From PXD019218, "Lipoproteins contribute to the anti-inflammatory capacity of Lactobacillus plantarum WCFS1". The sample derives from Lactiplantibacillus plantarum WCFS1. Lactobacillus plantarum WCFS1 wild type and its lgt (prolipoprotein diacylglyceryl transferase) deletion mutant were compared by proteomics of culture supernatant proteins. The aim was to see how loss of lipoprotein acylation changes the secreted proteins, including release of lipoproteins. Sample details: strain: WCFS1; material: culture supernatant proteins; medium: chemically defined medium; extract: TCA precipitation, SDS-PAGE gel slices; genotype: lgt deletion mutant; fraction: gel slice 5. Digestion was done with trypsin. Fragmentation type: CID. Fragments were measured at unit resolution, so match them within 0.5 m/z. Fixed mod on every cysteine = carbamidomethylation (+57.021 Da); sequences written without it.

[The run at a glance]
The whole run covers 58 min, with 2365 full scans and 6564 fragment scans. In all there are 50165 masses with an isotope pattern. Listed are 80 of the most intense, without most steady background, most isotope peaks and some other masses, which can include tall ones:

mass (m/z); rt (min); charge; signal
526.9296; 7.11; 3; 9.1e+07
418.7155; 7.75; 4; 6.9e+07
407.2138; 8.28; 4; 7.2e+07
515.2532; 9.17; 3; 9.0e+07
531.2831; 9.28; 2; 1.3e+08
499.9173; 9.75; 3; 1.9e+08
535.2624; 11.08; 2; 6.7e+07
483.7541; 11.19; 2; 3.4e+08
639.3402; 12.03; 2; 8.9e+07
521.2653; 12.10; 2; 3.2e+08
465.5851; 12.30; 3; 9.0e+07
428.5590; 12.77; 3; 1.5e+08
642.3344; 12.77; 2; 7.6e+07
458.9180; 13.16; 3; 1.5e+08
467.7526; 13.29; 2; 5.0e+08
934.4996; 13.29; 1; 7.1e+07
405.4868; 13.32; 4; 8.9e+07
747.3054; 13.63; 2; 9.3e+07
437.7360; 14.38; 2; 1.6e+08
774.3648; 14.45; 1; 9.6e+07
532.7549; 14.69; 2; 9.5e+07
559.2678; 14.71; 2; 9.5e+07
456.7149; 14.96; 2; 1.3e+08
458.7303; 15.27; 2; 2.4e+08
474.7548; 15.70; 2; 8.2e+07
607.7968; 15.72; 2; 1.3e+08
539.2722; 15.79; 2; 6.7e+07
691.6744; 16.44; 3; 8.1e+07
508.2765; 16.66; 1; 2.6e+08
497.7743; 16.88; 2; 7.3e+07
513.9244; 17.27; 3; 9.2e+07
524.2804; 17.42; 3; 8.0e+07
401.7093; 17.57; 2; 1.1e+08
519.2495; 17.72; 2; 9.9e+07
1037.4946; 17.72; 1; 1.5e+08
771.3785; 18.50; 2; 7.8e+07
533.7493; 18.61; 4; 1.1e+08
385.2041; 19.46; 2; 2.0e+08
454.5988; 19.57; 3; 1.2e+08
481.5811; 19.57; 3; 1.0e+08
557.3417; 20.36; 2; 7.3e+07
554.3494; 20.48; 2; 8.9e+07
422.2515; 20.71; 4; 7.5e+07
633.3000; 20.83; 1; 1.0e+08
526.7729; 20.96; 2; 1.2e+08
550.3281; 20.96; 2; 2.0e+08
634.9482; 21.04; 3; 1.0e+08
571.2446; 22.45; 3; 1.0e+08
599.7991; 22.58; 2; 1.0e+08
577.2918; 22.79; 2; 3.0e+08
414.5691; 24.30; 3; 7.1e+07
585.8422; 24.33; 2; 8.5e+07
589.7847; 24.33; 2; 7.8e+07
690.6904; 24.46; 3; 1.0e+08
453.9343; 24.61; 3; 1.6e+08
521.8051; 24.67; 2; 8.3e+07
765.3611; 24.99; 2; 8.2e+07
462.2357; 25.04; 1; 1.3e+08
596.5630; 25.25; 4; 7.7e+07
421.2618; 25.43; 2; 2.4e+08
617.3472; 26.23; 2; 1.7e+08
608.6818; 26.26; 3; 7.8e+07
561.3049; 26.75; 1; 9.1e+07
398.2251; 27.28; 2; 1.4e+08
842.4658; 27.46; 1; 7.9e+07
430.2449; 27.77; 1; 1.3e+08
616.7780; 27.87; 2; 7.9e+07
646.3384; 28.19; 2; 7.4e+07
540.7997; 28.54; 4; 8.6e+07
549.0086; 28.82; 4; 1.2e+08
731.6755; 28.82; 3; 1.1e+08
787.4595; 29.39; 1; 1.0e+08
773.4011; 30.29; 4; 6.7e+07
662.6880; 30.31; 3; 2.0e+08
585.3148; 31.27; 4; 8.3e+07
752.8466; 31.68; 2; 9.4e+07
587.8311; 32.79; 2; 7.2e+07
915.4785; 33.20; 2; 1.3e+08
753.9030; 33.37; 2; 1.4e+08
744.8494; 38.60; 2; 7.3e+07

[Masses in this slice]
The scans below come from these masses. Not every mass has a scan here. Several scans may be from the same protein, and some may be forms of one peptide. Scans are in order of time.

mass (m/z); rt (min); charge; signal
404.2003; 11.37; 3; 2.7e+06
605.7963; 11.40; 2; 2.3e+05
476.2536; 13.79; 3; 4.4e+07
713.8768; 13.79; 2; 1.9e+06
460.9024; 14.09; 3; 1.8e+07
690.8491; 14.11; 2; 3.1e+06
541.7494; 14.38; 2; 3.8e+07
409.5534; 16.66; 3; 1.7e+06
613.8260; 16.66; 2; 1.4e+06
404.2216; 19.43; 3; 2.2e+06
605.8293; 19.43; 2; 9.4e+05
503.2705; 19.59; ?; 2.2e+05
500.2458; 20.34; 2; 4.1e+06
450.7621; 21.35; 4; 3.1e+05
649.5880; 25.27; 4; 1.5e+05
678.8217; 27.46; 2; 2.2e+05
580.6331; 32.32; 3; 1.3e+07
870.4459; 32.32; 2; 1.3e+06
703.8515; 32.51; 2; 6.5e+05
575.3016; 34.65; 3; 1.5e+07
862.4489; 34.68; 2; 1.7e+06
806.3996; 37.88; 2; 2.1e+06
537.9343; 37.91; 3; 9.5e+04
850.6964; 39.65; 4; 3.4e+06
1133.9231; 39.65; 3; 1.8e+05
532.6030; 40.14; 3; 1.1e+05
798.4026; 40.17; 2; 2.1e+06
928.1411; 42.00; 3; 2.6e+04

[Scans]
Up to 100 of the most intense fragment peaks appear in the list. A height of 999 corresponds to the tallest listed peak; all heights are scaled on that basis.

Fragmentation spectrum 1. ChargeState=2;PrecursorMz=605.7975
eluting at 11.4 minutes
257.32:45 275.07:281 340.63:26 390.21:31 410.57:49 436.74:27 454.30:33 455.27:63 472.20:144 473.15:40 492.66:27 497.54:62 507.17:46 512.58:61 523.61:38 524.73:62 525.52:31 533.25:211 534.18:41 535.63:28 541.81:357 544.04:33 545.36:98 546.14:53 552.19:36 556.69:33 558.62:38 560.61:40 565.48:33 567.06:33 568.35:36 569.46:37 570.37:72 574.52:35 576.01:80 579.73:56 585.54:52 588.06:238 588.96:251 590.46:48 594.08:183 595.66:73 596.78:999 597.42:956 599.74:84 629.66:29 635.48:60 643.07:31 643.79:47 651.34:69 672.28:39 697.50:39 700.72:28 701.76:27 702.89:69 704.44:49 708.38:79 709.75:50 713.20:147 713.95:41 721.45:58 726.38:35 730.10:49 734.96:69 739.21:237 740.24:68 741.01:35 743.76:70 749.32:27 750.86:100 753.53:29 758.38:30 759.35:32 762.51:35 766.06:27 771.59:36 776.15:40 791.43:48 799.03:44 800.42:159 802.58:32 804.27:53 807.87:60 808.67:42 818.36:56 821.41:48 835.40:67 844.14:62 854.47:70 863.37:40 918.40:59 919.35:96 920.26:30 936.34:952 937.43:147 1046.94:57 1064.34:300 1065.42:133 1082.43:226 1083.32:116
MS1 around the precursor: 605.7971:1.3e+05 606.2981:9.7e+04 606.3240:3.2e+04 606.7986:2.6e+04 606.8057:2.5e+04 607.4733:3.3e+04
ID: KNNDYWDKK (prob. 99%)
From: Oligopeptide ABC transporter, substrate binding protein (oppA, F9UN51)
What each peak is: y2 275.07 | y3 390.21 | b4 472.20 | b4 13C 473.15 | y8^2 541.81 | p-18^2 596.78 | y5 739.21 | y5 13C 740.24 | b6-17 804.27 | b7-17 919.35 | b7-17 13C 920.26 | b7 936.34 | b7 13C 937.43 | b8 1064.34 | b8 13C 1065.42 | y8 1082.43 | y8 13C 1083.32

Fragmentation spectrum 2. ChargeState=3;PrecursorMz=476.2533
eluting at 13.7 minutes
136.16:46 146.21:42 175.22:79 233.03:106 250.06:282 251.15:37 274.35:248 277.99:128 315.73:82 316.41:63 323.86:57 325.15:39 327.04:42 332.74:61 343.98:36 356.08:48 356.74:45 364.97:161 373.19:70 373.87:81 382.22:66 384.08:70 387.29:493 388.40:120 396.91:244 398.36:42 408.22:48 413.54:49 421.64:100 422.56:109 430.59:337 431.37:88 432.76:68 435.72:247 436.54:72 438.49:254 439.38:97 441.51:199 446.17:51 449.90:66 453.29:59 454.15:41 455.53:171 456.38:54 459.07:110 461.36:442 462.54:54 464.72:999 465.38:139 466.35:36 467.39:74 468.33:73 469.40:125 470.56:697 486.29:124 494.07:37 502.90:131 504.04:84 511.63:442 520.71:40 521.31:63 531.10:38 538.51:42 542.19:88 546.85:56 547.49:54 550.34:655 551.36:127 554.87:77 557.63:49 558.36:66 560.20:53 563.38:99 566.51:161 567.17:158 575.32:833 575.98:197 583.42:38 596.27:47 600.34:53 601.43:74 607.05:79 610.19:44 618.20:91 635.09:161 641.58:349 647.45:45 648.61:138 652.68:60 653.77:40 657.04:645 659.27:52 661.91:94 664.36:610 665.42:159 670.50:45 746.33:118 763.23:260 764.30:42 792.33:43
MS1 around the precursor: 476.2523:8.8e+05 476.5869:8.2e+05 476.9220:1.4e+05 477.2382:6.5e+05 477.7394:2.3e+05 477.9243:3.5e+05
ID: NYKNDKNYLVR (prob. 99%)
From: Oligopeptide ABC transporter, substrate binding protein (oppA, F9UN51)
What each peak is: immonium Y 136.16 | y1 175.22 | a2 250.06 | y2 274.35 | b2 277.99 | y3 387.29 | y3 13C 388.40 | y6^2 396.91 | p-18^3 470.56 | y8^2 511.63 | y4 550.34 | y4 13C 551.36 | y9^2 575.32 | b5 635.09 | y10^2 657.04 | y5 664.36 | y5 13C 665.42 | b6 763.23 | b6 13C 764.30

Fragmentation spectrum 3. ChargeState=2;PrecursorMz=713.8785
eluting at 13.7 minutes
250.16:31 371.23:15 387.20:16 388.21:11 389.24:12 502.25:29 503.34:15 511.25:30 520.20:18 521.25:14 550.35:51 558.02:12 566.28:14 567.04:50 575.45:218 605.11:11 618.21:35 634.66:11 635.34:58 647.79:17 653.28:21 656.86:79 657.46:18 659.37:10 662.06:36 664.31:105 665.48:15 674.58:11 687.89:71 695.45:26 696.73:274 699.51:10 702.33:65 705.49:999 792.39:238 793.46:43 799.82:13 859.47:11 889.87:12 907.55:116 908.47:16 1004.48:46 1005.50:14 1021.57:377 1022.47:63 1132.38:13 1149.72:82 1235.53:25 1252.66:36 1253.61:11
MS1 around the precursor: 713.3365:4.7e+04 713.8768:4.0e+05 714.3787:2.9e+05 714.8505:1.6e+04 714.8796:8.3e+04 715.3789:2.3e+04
Same neutral mass as scan 2, at another charge and at about the same time. Shared peaks include that scan's b5, y4, y5, y8^2, y9^2 and y10^2.
ID: NYKNDKNYLVR (prob. 99%)
From: Oligopeptide ABC transporter, substrate binding protein (oppA, F9UN51)
What each peak is: a2 250.16 | b3-17 389.24 | b4-18 502.25 | y8^2 511.25 | y4 550.35 | y9^2 575.45 | b5-17 618.21 | b5 635.34 | y10^2 656.86 | y5 664.31 | y5 13C 665.48 | y6 792.39 | y6 13C 793.46 | b7-18 859.47 | y7 907.55 | y7 13C 908.47 | y8-17 1004.48 | y8-17 13C 1005.50 | y8 1021.57 | y9 1149.72 | b10-17 1235.53 | b10 1252.66 | b10 13C 1253.61

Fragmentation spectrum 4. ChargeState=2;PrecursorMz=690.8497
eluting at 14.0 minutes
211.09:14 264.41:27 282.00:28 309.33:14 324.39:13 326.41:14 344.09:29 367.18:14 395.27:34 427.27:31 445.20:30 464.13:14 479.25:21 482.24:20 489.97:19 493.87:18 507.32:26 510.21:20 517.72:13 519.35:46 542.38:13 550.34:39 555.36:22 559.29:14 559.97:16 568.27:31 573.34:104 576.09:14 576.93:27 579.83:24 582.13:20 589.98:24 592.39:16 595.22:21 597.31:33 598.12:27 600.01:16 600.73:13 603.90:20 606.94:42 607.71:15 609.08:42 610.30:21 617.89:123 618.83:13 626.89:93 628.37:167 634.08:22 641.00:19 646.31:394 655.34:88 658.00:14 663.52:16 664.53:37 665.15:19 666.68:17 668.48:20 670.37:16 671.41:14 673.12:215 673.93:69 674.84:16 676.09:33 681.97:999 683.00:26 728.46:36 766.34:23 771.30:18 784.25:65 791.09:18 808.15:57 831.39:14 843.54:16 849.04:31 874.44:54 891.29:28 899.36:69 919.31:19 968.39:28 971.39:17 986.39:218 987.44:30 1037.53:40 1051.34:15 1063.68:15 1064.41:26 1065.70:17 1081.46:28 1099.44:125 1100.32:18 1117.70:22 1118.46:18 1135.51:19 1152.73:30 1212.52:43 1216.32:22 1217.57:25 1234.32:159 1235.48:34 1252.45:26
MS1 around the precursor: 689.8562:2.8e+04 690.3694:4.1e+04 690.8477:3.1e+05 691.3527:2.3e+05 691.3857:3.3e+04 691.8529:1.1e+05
ID: NNDYWDKKAVK (prob. 99%)
From: Oligopeptide ABC transporter, substrate binding protein (oppA, F9UN51)
What each peak is: b3 344.09 | y4-18 427.27 | y4 445.20 | y8^2 519.35 | y5-18 555.36 | y5 573.34 | b10^2 617.89 | b5-17 676.09 | p-18^2 681.97 | b6 808.15 | y7 874.44 | y8 1037.53 | b8 1064.41 | b10-17 1217.57 | b10 1234.32 | b10 13C 1235.48

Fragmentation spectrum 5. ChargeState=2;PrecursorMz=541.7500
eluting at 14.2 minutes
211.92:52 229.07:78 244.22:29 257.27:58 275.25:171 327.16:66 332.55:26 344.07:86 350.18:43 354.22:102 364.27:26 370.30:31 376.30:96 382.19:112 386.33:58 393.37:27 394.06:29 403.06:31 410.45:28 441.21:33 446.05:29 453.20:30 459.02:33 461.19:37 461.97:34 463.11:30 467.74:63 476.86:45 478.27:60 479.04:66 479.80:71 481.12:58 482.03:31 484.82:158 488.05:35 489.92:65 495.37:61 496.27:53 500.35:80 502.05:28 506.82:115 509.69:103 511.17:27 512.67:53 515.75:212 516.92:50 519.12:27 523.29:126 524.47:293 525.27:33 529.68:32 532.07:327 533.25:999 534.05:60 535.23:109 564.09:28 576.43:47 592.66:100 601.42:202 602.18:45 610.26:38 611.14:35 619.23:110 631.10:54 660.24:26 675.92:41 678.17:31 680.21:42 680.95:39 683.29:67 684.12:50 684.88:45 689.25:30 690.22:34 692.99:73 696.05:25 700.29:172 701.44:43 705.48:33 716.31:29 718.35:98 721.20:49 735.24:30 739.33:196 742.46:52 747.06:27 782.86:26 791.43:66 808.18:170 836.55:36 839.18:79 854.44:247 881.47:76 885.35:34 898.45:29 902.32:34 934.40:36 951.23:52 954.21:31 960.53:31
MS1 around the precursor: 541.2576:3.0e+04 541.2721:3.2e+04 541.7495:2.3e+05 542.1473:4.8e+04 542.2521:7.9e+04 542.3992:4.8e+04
Compared with scan 1, this peptide measures about 128.10 Da lighter. Recurring here: scan 1's y2 and y5. Moved by the same mass: that scan's b4 to 344.07 (b3 here), b7 to 808.18 (b6 here).
ID: NNDYWDKK (prob. 99%)
From: Oligopeptide ABC transporter, substrate binding protein (oppA, F9UN51)
What each peak is: b2 229.07 | y2 275.25 | b3 344.07 | y7^2 484.82 | y5 739.33 | b6 808.18 | y6 854.44

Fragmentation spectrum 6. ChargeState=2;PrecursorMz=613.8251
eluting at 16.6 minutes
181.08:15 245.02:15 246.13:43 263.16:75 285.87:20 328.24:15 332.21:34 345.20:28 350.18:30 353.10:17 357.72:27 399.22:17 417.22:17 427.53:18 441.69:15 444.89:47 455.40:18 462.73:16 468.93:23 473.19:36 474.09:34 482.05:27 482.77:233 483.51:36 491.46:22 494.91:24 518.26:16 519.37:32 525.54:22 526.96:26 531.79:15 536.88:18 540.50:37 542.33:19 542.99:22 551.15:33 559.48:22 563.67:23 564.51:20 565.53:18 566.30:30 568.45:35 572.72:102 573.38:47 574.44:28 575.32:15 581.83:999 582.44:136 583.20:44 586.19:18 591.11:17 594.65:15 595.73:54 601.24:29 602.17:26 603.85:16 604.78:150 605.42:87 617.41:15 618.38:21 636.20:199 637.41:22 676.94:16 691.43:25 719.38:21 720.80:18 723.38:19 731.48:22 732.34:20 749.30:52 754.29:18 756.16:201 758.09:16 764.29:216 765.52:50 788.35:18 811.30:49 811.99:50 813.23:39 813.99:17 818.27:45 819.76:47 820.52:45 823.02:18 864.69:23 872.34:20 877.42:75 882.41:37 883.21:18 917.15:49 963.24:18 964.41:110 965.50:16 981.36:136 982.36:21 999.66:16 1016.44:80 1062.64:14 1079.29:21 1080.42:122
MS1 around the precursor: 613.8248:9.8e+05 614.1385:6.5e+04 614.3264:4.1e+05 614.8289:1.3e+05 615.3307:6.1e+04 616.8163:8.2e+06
ID: M[+15.9949]DSIKYQVVK (prob. 99%)
From: Oligopeptide ABC transporter, substrate binding protein (oppA, F9UN51)
What each peak is: y2 246.13 | y3 345.20 | b3 350.18 | y4 473.19 | y8^2 482.77 | p-18^2 604.78 | y5 636.20 | y6 764.29 | y7 877.42 | b7 882.41 | b7 13C 883.21 | y8 964.41 | y8 13C 965.50 | b8 981.36 | b8 13C 982.36 | b9 1080.42

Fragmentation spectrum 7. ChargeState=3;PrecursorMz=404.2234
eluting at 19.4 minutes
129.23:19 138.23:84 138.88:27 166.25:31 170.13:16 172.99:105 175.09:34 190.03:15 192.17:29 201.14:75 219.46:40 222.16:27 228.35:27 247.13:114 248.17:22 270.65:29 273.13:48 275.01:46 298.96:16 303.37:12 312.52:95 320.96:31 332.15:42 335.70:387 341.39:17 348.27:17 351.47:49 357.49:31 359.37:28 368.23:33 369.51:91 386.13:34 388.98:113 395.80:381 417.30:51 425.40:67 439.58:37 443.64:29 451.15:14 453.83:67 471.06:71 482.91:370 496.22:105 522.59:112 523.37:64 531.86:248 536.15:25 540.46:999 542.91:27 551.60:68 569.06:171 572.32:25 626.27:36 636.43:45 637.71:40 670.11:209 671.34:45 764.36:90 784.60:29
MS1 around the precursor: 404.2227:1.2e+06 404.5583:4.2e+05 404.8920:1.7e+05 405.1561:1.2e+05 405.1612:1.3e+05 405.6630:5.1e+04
Against scan 6, the neutral mass is about 15.99 Da lighter. The peaks in common include scan 6's y5, y6 and y8^2.
ID: MDSIKYQVVK (prob. 99%)
From: Oligopeptide ABC transporter, substrate binding protein (oppA, F9UN51)
What each peak is: y3^2 172.99 | b2 247.13 | b6^2 369.51 | y8^2 482.91 | y9^2 540.46 | y5 636.43 | y6 764.36

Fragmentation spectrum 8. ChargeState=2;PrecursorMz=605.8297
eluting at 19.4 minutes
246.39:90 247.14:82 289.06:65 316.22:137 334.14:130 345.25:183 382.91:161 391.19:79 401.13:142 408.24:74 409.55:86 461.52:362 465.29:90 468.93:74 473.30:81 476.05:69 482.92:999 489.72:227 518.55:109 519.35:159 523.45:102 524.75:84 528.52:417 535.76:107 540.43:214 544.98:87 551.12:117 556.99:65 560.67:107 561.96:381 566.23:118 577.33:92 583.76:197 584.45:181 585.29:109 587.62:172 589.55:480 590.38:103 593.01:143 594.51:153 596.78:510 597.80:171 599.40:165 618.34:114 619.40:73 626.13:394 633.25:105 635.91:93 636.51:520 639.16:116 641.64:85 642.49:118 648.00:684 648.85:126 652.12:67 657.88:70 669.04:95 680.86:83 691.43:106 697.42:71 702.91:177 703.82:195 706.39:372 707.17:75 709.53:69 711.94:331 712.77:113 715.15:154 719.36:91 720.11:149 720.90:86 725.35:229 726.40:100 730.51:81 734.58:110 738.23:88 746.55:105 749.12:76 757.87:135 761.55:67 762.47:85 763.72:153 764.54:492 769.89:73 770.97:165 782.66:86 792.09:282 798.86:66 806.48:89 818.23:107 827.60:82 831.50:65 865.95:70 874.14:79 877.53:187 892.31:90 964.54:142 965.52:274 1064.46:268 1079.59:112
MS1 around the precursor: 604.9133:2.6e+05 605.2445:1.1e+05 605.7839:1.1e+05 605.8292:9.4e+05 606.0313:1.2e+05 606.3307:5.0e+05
Same neutral mass as scan 7, at another charge and at about the same time. Recurring here: scan 7's b2, y5, y6, y8^2 and y9^2.
ID: MDSIKYQVVK (prob. 99%)
From: Oligopeptide ABC transporter, substrate binding protein (oppA, F9UN51)
What each peak is: b2 247.14 | b3-18 316.22 | b3 334.14 | y3 345.25 | y6^2 382.91 | y4 473.30 | y8^2 482.92 | y9^2 540.43 | p-18^2 596.78 | y5 636.51 | y6 764.54 | y7 877.53 | y8 964.54 | b8 965.52 | y9 1079.59

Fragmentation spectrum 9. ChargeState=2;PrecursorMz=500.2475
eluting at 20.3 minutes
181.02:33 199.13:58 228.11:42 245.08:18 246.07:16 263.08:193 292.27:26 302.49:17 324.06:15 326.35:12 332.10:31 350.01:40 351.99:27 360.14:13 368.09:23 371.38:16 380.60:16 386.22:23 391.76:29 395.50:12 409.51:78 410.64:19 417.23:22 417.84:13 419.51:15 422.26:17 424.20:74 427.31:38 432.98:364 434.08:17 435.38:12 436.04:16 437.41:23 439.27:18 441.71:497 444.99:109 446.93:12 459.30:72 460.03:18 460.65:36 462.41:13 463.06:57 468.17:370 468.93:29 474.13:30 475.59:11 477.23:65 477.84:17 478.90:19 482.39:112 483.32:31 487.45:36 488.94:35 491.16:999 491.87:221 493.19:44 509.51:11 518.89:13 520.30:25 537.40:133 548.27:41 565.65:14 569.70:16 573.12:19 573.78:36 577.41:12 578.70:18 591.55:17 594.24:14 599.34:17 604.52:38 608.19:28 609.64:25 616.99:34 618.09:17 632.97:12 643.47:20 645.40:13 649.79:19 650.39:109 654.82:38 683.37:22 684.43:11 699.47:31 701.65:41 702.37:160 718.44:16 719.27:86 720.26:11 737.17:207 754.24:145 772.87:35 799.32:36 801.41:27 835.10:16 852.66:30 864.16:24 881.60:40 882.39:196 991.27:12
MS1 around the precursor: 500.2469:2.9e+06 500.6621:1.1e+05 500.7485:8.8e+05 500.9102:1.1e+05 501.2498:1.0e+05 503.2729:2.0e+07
Against scan 6, this peptide measures about 227.16 Da lighter. The peaks in common include that scan's b3 and b7. Moved by the same mass: that scan's b8 to 754.24 (b6 here), y6 to 537.40 (y4 here), y7 to 650.39 (y5 here).
ID: M[+15.9949]DSIKYQV (prob. 99%)
From: Oligopeptide ABC transporter, substrate binding protein (oppA, F9UN51)
What each peak is: y2-18 228.11 | b2 263.08 | b3-18 332.10 | b3 350.01 | b7^2 441.71 | b4-18 444.99 | b4 463.06 | p-18^2 491.16 | y4-17 520.30 | y4 537.40 | y5 650.39 | y6-18 719.27 | y6-18 13C 720.26 | y6 or b6-17 737.17 | b6 754.24 | b7 882.39

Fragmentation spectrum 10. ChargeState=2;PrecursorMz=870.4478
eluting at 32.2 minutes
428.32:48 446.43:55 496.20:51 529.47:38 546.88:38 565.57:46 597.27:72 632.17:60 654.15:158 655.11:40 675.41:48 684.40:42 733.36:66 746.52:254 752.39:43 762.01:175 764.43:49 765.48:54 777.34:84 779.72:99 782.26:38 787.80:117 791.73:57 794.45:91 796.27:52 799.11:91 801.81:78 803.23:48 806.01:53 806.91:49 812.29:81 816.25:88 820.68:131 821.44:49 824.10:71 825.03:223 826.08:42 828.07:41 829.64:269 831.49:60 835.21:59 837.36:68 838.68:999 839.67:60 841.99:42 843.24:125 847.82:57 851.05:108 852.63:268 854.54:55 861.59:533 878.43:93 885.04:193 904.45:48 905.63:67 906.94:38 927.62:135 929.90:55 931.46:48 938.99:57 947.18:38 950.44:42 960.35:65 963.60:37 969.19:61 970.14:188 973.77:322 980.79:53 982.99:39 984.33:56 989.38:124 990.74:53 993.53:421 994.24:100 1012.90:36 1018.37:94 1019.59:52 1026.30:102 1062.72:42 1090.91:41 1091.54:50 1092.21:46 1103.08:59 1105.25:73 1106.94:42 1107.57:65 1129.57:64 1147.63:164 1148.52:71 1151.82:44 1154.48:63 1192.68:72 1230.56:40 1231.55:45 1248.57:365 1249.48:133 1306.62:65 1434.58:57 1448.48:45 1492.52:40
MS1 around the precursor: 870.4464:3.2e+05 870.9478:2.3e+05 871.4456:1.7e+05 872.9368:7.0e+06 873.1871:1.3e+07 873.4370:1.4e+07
ID: M[+15.9949]TGWTGTNLSWTLKK (prob. 99%)
From: Oligopeptide ABC transporter, substrate binding protein (oppA, F9UN51)
What each peak is: b6-18 632.17 | y5 675.41 | y13^2 746.52 | y14-18^2 787.80 | p-18^2 861.59 | b9-18 960.35 | y8 989.38 | y10-18 1129.57 | y10 1147.63 | y10 13C 1148.52 | y11-18 1230.56 | y11-17 1231.55 | y11 1248.57 | y11 13C 1249.48 | y12 1434.58 | b13-17 1448.48

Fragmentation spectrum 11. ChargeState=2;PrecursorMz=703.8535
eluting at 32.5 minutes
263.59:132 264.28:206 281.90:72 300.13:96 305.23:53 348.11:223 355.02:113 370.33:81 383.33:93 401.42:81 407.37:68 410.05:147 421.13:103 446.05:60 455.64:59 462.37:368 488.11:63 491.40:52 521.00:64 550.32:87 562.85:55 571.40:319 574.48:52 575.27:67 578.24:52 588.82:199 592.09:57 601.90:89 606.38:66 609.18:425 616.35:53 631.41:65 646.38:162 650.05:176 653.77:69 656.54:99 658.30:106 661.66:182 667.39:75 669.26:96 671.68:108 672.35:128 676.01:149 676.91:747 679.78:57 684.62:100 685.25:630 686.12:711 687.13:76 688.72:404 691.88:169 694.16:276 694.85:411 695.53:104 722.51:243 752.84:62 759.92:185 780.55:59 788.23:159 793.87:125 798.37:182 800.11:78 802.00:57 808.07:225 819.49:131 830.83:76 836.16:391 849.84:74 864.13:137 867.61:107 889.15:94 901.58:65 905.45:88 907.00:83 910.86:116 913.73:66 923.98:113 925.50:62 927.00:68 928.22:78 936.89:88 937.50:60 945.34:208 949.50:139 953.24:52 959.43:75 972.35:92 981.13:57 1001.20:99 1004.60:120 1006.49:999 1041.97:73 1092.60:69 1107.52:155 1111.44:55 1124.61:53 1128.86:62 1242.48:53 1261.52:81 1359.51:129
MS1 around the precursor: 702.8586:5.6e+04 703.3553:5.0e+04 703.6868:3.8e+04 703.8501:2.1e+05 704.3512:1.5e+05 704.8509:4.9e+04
ID: DPSTGLNLFNSNK (prob. 99%)
From: Oligopeptide ABC transporter, substrate binding protein (oppA, F9UN51)
What each peak is: b3 300.13 | y3 348.11 | y4 462.37 | b6 571.40 | y5 609.18 | y12^2 646.38 | b7-18 667.39 | b7 685.25 | p-18^2 694.85 | y6 722.51 | b8 798.37 | y7 836.16 | b9 945.34 | y8 949.50 | y9 1006.49 | y10 1107.52 | b12-18 1242.48

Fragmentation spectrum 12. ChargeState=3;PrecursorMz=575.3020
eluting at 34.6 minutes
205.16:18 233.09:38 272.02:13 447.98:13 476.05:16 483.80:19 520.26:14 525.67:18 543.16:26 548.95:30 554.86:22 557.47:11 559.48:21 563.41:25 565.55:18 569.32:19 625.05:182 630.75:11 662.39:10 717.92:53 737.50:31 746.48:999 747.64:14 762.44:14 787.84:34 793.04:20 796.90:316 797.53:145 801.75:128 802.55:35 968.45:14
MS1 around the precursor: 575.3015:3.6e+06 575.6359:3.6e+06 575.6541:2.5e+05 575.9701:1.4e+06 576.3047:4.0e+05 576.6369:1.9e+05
ID: MTGWTGTNLSWTLKK (prob. 90%)
From: Oligopeptide ABC transporter, substrate binding protein (oppA, F9UN51)
What each peak is: b2 233.09 | y11^2 625.05 | y12^2 717.92 | y13-18^2 737.50 | y13^2 746.48 | y14-18^2 787.84 | y14^2 796.90

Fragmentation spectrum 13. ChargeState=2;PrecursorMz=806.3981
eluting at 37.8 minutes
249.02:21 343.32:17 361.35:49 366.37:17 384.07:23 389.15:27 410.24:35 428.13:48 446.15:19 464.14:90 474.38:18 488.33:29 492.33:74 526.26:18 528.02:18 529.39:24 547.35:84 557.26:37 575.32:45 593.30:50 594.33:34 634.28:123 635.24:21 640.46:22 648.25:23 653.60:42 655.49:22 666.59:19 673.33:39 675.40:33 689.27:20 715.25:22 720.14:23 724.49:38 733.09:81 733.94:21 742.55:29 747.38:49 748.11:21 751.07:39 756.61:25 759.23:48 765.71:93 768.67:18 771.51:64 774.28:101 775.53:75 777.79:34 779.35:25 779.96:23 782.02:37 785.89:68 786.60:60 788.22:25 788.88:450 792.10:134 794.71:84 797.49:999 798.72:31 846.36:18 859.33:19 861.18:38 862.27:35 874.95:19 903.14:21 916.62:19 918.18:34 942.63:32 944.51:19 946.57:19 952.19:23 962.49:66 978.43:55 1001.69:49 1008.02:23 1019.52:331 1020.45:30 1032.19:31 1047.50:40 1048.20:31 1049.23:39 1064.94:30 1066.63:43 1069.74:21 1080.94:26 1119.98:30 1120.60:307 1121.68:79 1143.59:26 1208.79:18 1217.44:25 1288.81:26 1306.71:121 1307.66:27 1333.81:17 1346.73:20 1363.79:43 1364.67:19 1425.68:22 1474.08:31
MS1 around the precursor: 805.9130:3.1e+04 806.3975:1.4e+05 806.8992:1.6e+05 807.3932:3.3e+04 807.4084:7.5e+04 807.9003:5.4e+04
Relative to scan 10, the neutral mass is about 128.10 Da lighter. Shifted by that mass: that scan's y5 to 547.35 (y4 here), y10 to 1019.52 (y9 here), y11 to 1120.60 (y10 here), y12 to 1306.71 (y11 here).
ID: M[+15.9949]TGWTGTNLSWTLK (prob. 99%)
From: Oligopeptide ABC transporter, substrate binding protein (oppA, F9UN51)
What each peak is: b2 249.02 | y3 361.35 | a4 464.14 | b4 492.33 | y4-18 529.39 | y4 547.35 | b5 593.30 | y5 634.28 | y5 13C 635.24 | y13^2 733.09 | y6 747.38 | p-18^2 797.49 | y8-18 944.51 | y8 962.49 | b9 978.43 | y9 1019.52 | y9 13C 1020.45 | b10-18 1047.50 | y10 1120.60 | y10 13C 1121.68 | y11 1306.71 | y11 13C 1307.66 | y12-17 1346.73 | y12 1363.79 | y12 13C 1364.67

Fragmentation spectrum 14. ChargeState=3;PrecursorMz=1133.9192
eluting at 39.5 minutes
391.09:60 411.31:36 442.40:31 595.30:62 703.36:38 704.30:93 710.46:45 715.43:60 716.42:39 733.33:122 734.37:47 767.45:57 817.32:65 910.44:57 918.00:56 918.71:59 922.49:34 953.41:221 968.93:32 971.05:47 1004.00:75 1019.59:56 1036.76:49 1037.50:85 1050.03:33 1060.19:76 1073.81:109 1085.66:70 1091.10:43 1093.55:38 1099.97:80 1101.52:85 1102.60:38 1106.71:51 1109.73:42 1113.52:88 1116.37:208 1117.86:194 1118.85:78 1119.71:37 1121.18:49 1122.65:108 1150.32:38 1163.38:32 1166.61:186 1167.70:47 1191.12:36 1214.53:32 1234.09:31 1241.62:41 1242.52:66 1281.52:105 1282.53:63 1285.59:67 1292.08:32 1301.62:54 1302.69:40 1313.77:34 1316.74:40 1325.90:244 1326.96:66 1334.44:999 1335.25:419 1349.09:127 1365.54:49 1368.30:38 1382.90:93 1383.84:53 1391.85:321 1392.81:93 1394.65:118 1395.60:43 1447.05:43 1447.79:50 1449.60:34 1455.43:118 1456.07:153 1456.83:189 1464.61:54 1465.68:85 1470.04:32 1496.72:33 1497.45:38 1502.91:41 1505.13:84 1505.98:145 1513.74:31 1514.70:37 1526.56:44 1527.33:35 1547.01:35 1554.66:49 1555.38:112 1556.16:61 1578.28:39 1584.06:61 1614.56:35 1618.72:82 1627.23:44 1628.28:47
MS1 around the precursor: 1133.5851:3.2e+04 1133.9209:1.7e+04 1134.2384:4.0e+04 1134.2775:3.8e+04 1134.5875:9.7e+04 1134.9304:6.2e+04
ID: YQVVKDPSTGLNLFNSNKLDFTTLSNEQVK (prob. 99%)
From: Oligopeptide ABC transporter, substrate binding protein (oppA, F9UN51)
What each peak is: b3 391.09 | y6 704.30 | b6 733.33 | b6 13C 734.37 | y7 817.32 | y9 1019.59 | b19^2 1060.19 | y19^2 1106.71 | b20^2 1117.86 | y10 1166.61 | y10 13C 1167.70 | b22^2 1241.62 | y11 1281.52 | y11 13C 1282.53 | b23^2 1292.08 | y24^2 1334.44 | b24^2 1349.09 | y25^2 1391.85 | y12 1394.65 | y12 13C 1395.60 | y26^2 1456.07 | b27^2 1513.74 | b29^2 1627.23

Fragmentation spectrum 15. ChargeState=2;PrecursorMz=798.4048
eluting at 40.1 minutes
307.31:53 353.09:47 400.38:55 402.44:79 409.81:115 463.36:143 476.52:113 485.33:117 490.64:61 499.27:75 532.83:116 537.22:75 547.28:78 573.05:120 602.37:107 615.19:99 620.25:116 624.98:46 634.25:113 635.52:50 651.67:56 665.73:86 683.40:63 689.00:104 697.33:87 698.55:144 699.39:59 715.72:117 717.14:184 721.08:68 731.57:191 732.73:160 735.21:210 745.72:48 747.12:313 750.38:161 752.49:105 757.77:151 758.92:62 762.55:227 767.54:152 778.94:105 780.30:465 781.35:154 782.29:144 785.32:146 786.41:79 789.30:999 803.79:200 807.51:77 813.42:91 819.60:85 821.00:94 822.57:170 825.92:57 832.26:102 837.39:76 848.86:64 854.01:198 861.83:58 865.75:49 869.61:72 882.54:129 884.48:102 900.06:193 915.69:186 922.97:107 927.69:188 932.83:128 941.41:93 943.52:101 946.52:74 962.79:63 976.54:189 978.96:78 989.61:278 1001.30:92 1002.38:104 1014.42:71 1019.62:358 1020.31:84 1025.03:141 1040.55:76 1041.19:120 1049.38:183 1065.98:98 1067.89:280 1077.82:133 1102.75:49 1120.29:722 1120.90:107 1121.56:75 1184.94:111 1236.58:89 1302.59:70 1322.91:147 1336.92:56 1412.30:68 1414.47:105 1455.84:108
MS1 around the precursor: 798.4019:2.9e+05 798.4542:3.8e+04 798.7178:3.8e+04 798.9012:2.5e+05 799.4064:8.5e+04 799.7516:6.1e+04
Against scan 13, this peptide measures about 15.99 Da lighter. The peaks in common include that scan's y4, y6, y9 and y10.
ID: MTGWTGTNLSWTLK (prob. 99%)
From: Oligopeptide ABC transporter, substrate binding protein (oppA, F9UN51)
What each peak is: y4 547.28 | y5 or b6 634.25 | b7-18 717.14 | b7 735.21 | y6 747.12 | p-18^2 789.30 | b8-17 832.26 | y9 1019.62 | b10 1049.38 | y10 1120.29

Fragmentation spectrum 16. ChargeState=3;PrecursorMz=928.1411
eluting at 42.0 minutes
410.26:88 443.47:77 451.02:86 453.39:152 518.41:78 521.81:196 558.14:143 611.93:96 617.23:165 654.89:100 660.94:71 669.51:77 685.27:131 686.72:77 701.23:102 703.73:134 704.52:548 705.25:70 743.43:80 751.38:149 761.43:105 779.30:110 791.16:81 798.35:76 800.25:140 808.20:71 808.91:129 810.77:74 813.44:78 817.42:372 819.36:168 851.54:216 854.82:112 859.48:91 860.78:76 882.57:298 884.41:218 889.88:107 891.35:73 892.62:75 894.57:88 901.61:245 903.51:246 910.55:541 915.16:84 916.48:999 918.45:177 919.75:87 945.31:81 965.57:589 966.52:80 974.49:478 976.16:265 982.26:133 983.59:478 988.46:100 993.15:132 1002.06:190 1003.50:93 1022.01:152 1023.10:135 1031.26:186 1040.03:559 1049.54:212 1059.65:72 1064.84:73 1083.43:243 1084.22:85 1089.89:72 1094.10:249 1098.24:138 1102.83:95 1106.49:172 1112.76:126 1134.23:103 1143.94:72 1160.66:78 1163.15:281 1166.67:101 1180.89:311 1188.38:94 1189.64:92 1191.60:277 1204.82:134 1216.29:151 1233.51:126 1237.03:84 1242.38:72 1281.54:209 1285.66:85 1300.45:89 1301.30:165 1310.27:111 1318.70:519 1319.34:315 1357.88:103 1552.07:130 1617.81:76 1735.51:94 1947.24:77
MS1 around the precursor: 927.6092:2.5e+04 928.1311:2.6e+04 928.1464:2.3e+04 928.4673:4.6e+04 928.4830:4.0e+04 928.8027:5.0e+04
Compared with scan 14, the neutral mass is about 617.33 Da lighter. The peaks in common include scan 14's y6, y7, y10, y11 and y19^2. Moved by the same mass, divided by the ion's charge: scan 14's b19^2 to 751.38 (b14^2 here), b20^2 to 808.91 (b15^2 here), b23^2 to 983.59 (b18^2 here), b24^2 to 1040.03 (b19^2 here), b29^2 to 1318.70 (b24^2 here).
ID: DPSTGLNLFNSNKLDFTTLSNEQVK (prob. 99%)
From: Oligopeptide ABC transporter, substrate binding protein (oppA, F9UN51)
What each peak is: y5 617.23 | b7 685.27 | y6 704.52 | b14^2 751.38 | b8 798.35 | b15^2 808.91 | y7 817.42 | y14^2 819.36 | b16^2 882.57 | y24^3 889.88 | y16-18^2 910.55 | y8 918.45 | y16^2 919.75 | b9 945.31 | b18-18^2 974.49 | b18^2 983.59 | y17^2 993.15 | b19^2 1040.03 | y18^2 1049.54 | b10 1059.65 | b20^2 1083.43 | y19^2 1106.49 | y20^2 1163.15 | y10 1166.67 | y21^2 1191.60 | y11 1281.54 | y23^2 1285.66 | b24^2 1318.70

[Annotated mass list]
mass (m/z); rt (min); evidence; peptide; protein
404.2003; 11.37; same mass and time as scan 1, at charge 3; KNNDYWDKK; oppA
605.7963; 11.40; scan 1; KNNDYWDKK; oppA
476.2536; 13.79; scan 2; NYKNDKNYLVR; oppA
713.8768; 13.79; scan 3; NYKNDKNYLVR; oppA
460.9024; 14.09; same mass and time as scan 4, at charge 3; NNDYWDKKAVK; oppA
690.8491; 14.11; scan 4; NNDYWDKKAVK; oppA
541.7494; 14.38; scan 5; NNDYWDKK; oppA
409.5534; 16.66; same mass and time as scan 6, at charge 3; M[+15.9949]DSIKYQVVK; oppA
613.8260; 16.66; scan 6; M[+15.9949]DSIKYQVVK; oppA
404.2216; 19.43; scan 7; MDSIKYQVVK; oppA
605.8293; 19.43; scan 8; MDSIKYQVVK; oppA
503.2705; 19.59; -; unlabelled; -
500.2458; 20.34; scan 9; M[+15.9949]DSIKYQV; oppA
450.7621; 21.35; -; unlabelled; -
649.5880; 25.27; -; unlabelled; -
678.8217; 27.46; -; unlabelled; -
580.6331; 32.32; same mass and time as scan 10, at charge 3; M[+15.9949]TGWTGTNLSWTLKK; oppA
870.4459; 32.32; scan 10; M[+15.9949]TGWTGTNLSWTLKK; oppA
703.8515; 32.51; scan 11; DPSTGLNLFNSNK; oppA
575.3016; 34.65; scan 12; MTGWTGTNLSWTLKK; oppA
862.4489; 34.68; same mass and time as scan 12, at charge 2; MTGWTGTNLSWTLKK; oppA
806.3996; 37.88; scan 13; M[+15.9949]TGWTGTNLSWTLK; oppA
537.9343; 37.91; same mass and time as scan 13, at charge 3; M[+15.9949]TGWTGTNLSWTLK; oppA
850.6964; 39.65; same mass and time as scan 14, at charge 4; YQVVKDPSTGLNLFNSNKLDFTTLSNEQVK; oppA
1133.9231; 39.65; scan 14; YQVVKDPSTGLNLFNSNKLDFTTLSNEQVK; oppA
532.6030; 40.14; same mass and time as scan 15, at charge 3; MTGWTGTNLSWTLK; oppA
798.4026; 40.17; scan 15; MTGWTGTNLSWTLK; oppA
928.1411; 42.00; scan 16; DPSTGLNLFNSNKLDFTTLSNEQVK; oppA

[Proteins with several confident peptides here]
- Scans 1, 2, 3, 4, 5, 6, 7, 8, 9, 10, 11, 12, 13, 14, 15 and 16: 11 peptides of Oligopeptide ABC transporter, substrate binding protein (oppA, F9UN51). These scans cover residues 214-285 of its 547 residues.